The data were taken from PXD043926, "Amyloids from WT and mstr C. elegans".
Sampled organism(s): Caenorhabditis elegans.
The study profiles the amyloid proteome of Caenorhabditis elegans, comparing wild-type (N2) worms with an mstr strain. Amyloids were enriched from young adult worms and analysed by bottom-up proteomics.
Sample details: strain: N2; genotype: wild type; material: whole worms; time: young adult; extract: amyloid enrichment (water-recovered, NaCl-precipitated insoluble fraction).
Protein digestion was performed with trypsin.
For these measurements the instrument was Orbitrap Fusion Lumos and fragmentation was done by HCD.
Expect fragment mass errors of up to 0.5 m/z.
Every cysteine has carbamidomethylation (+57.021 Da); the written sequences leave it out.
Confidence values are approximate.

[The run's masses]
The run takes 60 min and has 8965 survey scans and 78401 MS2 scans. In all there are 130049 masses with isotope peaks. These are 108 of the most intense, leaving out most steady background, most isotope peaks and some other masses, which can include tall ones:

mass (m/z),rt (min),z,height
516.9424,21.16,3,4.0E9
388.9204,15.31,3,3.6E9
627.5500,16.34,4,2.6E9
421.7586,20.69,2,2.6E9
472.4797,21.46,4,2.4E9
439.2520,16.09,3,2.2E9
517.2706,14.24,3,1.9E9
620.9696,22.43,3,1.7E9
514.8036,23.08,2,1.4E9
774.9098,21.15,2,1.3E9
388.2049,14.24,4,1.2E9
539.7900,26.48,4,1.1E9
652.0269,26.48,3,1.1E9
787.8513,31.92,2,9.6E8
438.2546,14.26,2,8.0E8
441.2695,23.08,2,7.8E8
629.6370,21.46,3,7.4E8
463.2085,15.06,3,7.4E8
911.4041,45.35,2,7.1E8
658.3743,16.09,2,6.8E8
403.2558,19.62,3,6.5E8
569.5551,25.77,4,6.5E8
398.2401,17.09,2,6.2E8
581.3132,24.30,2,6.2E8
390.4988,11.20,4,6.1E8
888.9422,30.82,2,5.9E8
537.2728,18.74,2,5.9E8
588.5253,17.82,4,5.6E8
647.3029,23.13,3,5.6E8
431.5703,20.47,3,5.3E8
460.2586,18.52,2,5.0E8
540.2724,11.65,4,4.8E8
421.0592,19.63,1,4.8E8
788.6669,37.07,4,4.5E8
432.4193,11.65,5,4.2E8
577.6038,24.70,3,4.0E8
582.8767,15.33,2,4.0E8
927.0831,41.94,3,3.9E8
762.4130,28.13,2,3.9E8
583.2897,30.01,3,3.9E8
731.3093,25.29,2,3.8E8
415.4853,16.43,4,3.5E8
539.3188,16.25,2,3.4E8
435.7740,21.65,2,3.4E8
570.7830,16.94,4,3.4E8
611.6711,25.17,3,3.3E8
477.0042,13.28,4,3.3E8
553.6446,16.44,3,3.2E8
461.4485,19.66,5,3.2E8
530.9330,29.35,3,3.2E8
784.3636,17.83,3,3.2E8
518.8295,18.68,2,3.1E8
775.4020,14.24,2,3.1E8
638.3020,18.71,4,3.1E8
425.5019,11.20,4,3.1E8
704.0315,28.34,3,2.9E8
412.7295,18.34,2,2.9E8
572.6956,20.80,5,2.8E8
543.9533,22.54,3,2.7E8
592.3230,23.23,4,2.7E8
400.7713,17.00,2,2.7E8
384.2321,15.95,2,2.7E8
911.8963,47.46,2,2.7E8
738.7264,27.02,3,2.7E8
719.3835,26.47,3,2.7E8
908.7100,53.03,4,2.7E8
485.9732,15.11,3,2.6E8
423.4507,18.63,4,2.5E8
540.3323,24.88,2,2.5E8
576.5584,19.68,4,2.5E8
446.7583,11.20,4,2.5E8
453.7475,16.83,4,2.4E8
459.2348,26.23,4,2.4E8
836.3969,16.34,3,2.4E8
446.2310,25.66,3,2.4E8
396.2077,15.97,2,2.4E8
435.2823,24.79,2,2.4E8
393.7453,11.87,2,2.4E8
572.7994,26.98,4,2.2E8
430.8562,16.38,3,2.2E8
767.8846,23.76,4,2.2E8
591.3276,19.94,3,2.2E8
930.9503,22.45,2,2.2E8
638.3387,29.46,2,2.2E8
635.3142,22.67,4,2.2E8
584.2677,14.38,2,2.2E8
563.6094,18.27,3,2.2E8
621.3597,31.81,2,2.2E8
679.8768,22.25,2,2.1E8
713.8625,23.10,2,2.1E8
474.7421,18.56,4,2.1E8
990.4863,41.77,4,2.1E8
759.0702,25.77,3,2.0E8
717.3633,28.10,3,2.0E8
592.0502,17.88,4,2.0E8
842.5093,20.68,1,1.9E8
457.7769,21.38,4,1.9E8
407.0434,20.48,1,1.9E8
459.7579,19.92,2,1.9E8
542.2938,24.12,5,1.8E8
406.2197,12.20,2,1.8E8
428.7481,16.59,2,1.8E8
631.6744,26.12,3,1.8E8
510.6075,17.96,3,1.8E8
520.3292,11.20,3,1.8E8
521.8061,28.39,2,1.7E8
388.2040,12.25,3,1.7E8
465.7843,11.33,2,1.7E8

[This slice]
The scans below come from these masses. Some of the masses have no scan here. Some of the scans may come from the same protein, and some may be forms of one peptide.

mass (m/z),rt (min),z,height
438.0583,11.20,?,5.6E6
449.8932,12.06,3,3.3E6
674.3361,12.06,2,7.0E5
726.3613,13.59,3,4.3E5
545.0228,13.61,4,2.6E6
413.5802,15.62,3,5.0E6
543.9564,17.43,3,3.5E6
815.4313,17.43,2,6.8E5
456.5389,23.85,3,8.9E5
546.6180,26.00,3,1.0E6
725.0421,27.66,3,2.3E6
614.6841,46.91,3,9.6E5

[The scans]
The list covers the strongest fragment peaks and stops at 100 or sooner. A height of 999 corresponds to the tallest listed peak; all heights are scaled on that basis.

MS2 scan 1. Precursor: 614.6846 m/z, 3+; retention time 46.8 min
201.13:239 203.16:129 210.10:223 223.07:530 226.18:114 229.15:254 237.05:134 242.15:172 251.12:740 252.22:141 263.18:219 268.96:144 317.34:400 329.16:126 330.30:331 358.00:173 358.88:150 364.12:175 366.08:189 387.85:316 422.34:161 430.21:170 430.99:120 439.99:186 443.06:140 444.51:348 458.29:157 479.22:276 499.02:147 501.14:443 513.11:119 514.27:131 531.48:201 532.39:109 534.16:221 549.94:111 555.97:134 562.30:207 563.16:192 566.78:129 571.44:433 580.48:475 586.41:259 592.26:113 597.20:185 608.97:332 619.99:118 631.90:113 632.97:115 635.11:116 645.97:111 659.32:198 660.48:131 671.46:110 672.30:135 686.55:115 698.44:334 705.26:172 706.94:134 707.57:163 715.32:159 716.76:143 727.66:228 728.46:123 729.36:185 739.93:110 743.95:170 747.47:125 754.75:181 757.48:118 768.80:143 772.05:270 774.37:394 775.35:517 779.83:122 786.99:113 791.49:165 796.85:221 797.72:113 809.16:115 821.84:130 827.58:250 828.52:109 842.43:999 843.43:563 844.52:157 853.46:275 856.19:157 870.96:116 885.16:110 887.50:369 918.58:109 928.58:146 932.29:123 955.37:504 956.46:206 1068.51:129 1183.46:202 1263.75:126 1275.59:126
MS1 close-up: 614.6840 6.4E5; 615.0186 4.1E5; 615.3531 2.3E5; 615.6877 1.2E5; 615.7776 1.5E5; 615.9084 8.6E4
Peak identities:
y3 +KGL 317.34
y4 +L 430.21
y6 +KT 659.32
y6++ 330.30
y7 +D 774.37
y7++ 387.85
y8 +L 887.50
y8++ 444.51
y9++ +L 501.14
y11++ +FD 631.90
b2 +HL 251.12
b3 +D 366.08
b4 +L 479.22
b5 +T 580.48
b6++ +F 364.12
b7 +D 842.43
b8 +L 955.37
b9 +L 1068.51
b10 +D 1183.46
b10++ 592.26
b12++ +KT 706.94
b14++ +LK 827.58
b15++ +G 856.19
b5-H2O 562.30
a2 223.07
y5 or y14+++ 531.48
precursor-H2O+++ 608.97
b7 13C 843.43
b8 13C 956.46
Top candidate: HLDLTFDLLDKTLKGL
Confidence: high, 99%
Protein: Probable 4-aminobutyrate aminotransferase, mitochondrial (gta-1, Q21217)

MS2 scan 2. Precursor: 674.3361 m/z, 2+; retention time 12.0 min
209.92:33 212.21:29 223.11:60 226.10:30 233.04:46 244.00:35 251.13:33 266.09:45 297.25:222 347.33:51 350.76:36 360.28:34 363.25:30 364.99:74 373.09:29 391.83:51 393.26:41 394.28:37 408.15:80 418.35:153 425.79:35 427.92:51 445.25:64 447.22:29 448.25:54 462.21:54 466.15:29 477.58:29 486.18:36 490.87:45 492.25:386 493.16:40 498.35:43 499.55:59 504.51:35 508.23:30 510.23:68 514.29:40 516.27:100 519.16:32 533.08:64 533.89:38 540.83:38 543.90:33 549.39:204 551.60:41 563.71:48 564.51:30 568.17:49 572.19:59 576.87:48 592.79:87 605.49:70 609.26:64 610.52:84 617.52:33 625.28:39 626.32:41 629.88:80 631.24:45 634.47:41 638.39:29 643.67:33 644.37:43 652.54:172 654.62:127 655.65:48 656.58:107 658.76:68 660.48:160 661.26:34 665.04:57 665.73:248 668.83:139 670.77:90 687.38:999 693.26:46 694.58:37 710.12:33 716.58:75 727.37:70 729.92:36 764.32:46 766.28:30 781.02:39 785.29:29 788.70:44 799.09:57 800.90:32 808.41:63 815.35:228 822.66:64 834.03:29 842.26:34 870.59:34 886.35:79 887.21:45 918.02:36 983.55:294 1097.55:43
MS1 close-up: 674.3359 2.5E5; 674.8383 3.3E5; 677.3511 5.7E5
Peak identities:
y4 418.35
y7 +PGD 687.38
y9 +AK 886.35
y10 +P 983.55
y10++ 492.25
y11 +N 1097.55
y11++ 549.39
y12++ +S 592.79
b2 +YS 251.13
b3 +N 364.99
b4 +P 462.21
y6-H2O 572.19
b2-H2O 233.04
b4-NH3 445.25
a2 223.11
y8++ or b8++ 408.15
y8 or b8 815.35
y9 13C 887.21
Top candidate: YSNPAKPGDTAAR
Confidence: high, 99%
Protein: Cytochrome c oxidase subunit 4 (CELE_F36A2.7, P90860)

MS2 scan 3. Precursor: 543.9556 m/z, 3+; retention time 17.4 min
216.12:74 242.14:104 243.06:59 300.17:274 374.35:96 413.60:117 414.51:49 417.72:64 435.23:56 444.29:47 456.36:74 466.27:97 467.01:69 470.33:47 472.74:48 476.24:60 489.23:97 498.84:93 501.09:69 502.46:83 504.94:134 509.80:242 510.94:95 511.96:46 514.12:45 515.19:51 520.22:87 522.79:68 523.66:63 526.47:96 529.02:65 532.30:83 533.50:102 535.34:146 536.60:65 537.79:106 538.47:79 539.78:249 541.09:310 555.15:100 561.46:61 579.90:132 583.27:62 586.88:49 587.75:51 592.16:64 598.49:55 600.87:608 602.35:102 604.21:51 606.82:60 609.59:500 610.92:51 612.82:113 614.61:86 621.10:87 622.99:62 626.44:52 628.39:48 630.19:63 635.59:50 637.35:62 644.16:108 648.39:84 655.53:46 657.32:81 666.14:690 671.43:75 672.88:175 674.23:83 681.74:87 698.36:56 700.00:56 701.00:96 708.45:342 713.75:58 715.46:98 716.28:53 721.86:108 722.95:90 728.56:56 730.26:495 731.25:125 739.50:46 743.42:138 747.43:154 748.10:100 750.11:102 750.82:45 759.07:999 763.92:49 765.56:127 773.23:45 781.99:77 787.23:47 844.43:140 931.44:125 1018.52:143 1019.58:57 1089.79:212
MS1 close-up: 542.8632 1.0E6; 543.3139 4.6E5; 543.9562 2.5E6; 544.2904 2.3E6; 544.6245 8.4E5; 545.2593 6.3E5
Peak identities:
y3 +QAR 374.35
y4 +D 489.23
y5 +L 602.35
y8 +GGK 844.43
y9 +S 931.44
y9++ 466.27
y10 +S 1018.52
y10++ 509.80
y12++ +QA 609.59
y13++ +L 666.14
y15++ +GE 759.07
b3 +LGE 300.17
b5 +LQ 541.09
b15++ 728.56
y6 or y14++ 730.26
y10 13C 1019.58
Top candidate: LGELQASSGGKLDQAR
Confidence: high, 99%
Protein: Probable 4-aminobutyrate aminotransferase, mitochondrial (gta-1, Q21217)

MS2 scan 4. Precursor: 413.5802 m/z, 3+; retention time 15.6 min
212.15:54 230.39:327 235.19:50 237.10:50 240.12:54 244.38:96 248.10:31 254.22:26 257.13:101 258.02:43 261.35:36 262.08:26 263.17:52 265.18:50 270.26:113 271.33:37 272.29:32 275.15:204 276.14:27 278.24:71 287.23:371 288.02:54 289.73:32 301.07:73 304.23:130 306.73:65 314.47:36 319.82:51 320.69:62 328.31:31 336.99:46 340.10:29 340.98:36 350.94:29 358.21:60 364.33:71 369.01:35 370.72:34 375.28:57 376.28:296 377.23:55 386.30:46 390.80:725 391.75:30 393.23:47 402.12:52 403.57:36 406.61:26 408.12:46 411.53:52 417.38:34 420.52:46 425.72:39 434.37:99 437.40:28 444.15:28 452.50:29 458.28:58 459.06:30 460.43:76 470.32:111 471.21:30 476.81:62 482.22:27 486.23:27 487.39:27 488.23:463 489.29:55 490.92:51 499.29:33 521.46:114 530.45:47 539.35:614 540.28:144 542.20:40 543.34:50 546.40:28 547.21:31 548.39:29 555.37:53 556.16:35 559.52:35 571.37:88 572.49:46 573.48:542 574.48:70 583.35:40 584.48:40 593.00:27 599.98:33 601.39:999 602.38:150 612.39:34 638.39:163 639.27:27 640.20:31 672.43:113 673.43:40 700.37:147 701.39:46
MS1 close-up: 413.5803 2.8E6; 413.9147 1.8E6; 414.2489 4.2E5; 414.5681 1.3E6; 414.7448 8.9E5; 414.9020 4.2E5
Peak identities:
y2 +KK 275.15
y3 +T 376.28
y4 +Y 539.35
y4++ 270.26
y5 +V 638.39
b2 +FR 304.23
b4 +PS 488.23
b5 +L 601.39
b6 +V 700.37
y2-H2O 257.13
b4-H2O 470.32
y3 13C 377.23
b4 13C 489.29
y4 13C 540.28
b5 13C 602.38
y5 13C 639.27
b6 13C 701.39
Top candidate: FRPSLVYTKK
Confidence: high, 99%
Protein: Probable 4-aminobutyrate aminotransferase, mitochondrial (gta-1, Q21217)

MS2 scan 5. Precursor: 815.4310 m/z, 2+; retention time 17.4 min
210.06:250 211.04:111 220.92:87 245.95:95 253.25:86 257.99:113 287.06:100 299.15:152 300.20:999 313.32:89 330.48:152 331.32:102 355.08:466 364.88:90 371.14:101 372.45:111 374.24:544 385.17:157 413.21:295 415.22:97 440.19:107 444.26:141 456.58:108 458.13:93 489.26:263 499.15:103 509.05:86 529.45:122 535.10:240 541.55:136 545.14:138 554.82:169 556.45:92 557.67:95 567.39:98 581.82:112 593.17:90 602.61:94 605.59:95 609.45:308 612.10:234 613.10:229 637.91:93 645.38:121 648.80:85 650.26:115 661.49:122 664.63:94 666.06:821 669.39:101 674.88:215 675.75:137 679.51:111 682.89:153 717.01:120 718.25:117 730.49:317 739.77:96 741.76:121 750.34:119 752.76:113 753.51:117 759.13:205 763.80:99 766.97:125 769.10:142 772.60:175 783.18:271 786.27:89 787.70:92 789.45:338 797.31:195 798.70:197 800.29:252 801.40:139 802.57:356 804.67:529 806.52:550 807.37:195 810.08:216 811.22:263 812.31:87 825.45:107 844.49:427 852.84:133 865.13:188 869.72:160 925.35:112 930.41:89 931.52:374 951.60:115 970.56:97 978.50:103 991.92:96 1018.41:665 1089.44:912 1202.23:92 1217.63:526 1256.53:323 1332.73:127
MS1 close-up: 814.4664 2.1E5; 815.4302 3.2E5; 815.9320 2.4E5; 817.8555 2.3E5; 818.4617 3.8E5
Same neutral mass as scan 3, in a different charge state and at about the same time. Recurring here: that scan's y3, y4, y8, y9, y10, y12++, y13++ and y15++.
Peak identities:
y3 +QAR 374.24
y4 +D 489.26
y6 +KL 730.49
y8 +GG 844.49
y9 +S 931.52
y10 +S 1018.41
y11 +A 1089.44
y12 +Q 1217.63
y12++ 609.45
y13++ +L 666.06
y15++ +GE 759.13
b3 +LGE 300.20
b4 +L 413.21
b13 1256.53
b9-H2O 825.45
precursor-H2O++ 806.52
Top candidate: LGELQASSGGKLDQAR
Confidence: high, 99%
Protein: Probable 4-aminobutyrate aminotransferase, mitochondrial (gta-1, Q21217)

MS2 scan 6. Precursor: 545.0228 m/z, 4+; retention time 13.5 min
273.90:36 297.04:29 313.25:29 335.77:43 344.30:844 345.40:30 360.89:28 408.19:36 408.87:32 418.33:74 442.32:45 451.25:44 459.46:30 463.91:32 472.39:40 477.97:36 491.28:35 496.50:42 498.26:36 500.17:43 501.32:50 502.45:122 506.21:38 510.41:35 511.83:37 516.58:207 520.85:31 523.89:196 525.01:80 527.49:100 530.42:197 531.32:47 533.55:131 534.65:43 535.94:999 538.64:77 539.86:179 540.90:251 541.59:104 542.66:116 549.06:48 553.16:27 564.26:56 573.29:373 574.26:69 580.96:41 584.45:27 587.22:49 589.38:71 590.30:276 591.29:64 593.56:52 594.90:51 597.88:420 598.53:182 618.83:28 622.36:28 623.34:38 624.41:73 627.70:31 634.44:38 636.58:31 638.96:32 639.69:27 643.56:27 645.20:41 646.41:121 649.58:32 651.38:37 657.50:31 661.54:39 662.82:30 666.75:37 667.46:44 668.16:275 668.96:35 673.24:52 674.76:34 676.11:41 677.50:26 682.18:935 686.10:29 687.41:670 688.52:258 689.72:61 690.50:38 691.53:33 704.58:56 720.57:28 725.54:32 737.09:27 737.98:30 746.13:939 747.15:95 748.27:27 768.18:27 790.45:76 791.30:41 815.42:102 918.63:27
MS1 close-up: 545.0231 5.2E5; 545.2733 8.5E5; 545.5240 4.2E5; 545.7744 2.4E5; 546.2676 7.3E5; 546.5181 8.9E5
Peak identities:
y4 418.33
y6 +GD 590.30
y7 +P 687.41
y7++ 344.30
y8 +K 815.42
y15+++ 535.94
b5 573.29
b10++ 597.88
b11++ +P 646.41
b12++ +A 682.18
b13++ +K 746.13
b5 13C 574.26
y6 13C 591.29
y7 13C 688.52
Top candidate: DVSRDTRYSNPAKPGDTAAR
Confidence: fairly high, 95%
Protein: Cytochrome c oxidase subunit 4 (CELE_F36A2.7, P90860)

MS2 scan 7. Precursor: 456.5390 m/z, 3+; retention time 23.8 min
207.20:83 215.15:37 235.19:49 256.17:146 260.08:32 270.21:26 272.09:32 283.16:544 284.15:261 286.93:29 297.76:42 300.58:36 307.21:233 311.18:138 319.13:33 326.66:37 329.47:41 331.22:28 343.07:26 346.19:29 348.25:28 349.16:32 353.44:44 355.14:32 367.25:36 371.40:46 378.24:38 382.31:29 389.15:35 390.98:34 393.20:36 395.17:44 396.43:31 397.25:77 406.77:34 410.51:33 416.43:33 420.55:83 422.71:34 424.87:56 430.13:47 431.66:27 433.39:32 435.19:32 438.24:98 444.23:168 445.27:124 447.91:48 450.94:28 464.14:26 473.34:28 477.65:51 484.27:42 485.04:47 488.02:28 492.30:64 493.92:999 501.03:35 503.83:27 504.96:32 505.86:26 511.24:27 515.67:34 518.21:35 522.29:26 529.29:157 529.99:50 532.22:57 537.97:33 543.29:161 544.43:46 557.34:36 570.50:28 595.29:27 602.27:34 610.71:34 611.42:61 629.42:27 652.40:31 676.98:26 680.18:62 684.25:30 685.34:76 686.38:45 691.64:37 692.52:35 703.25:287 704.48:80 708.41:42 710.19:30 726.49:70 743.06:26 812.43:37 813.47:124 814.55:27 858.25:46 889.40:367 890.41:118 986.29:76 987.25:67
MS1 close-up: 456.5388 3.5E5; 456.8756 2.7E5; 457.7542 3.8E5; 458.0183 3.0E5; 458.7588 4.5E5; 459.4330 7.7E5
Peak identities:
y2 +CK 307.21
y3 +H 444.23
y4 +V 543.29
y5 +C 703.25
y6 +W 889.40
y7++ +P 493.92
y8++ +A 529.29
b2 +FY 311.18
a2 283.16
y4 13C 544.43
y6 13C 890.41
Top candidate: FYAPWCVHCK
Confidence: high, 99%
Protein: Protein disulfide-isomerase 1 (pdi-1, Q17967)

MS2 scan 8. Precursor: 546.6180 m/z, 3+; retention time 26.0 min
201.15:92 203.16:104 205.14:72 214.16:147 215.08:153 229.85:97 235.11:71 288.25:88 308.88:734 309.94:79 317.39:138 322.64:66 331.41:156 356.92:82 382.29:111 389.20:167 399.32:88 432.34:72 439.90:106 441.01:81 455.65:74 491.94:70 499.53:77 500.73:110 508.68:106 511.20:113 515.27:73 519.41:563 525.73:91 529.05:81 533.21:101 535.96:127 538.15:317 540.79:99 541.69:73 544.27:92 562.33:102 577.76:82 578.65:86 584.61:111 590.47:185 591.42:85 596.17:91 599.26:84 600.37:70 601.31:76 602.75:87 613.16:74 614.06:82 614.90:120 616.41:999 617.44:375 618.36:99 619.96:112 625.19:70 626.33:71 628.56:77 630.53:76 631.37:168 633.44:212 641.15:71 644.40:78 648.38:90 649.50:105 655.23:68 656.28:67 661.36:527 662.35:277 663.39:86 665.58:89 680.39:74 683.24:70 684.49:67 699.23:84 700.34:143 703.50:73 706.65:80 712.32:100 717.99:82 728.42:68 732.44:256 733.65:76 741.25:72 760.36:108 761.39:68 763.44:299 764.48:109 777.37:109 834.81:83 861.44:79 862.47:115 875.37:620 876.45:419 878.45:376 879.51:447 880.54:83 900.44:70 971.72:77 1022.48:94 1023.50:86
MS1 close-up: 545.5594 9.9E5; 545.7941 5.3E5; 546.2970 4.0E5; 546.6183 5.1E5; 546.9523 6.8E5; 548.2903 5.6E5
Peak identities:
y2 +LR 288.25
y4 +GS 432.34
y5 +S 519.41
y6 +P 616.41
y6++ 308.88
y7 +F 763.44
y8 +D 878.45
y8++ 439.90
b2 +GR 214.16
b7 661.36
b7++ 331.41
b8 +V 760.36
b9 +D 875.37
b10 +F 1022.48
b15++ 732.44
y8-NH3 861.44
b7-NH3 644.40
a6 562.33
precursor-H2O+++ 540.79
y6 13C 617.44
b7 13C 662.35
b8 13C 761.39
y7 13C 764.48
b9 13C 876.45
Top candidate: GRGTFAAVDFPSGSLR
Confidence: high, 99%
Protein: Probable 4-aminobutyrate aminotransferase, mitochondrial (gta-1, Q21217)

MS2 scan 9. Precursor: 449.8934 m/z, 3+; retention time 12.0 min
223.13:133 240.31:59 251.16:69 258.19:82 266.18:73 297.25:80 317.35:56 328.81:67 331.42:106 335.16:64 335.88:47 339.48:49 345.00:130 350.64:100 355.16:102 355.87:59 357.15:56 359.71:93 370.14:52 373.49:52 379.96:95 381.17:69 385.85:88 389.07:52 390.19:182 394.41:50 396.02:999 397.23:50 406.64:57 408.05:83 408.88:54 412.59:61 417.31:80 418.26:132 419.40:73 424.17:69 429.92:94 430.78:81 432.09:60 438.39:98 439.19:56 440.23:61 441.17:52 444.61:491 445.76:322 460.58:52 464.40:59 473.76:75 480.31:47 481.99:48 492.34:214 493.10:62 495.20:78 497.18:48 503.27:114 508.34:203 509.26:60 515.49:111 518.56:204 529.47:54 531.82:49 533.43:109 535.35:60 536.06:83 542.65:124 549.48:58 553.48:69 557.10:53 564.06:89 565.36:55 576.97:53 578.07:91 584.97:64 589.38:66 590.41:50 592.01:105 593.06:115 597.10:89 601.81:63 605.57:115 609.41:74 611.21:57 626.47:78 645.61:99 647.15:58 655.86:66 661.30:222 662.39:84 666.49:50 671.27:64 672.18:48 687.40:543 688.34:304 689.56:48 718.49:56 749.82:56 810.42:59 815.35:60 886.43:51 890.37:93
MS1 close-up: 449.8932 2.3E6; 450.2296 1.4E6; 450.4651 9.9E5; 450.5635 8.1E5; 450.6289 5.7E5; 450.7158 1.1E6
The same neutral mass as scan 2, at another charge and at about the same time. Recurring here: scan 2's b2, y4, y7, y9, y10++ and y12++.
Peak identities:
y3 +AAR 317.35
y4 +T 418.26
y7 +PGD 687.40
y9 +AK 886.43
y10++ +P 492.34
y12++ +SN 593.06
y12+++ 396.02
b2 +YS 251.16
b6 661.30
b6++ 331.42
b7++ +P 379.96
a2 223.13
y5 or b5 533.43
b6 13C 662.39
y7 13C 688.34
Top candidate: YSNPAKPGDTAAR
Confidence: high, 99%
Protein: Cytochrome c oxidase subunit 4 (CELE_F36A2.7, P90860)

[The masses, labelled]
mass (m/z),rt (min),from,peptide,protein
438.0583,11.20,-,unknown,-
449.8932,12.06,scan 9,YSNPAKPGDTAAR,Cytochrome c oxidase subunit 4 (P90860)
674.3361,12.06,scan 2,YSNPAKPGDTAAR,Cytochrome c oxidase subunit 4 (P90860)
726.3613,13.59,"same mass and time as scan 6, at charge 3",DVSRDTRYSNPAKPGDTAAR,Cytochrome c oxidase subunit 4 (P90860)
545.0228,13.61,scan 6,DVSRDTRYSNPAKPGDTAAR,Cytochrome c oxidase subunit 4 (P90860)
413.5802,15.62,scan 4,FRPSLVYTKK,gta-1
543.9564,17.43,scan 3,LGELQASSGGKLDQAR,gta-1
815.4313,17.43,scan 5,LGELQASSGGKLDQAR,gta-1
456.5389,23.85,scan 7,FYAPWCVHCK,pdi-1
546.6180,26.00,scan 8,GRGTFAAVDFPSGSLR,gta-1
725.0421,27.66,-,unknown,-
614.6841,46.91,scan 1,HLDLTFDLLDKTLKGL,gta-1

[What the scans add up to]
- Scans 1, 3, 4, 5 and 8: 4 peptides of Probable 4-aminobutyrate aminotransferase, mitochondrial (gta-1, Q21217). These scans cover residues 403-434 and 458-483 of its 483 residues.
- Scans 2, 6 and 9: 2 peptides of Cytochrome c oxidase subunit 4 (CELE_F36A2.7, P90860). These scans cover residues 51-70 of its 167 residues.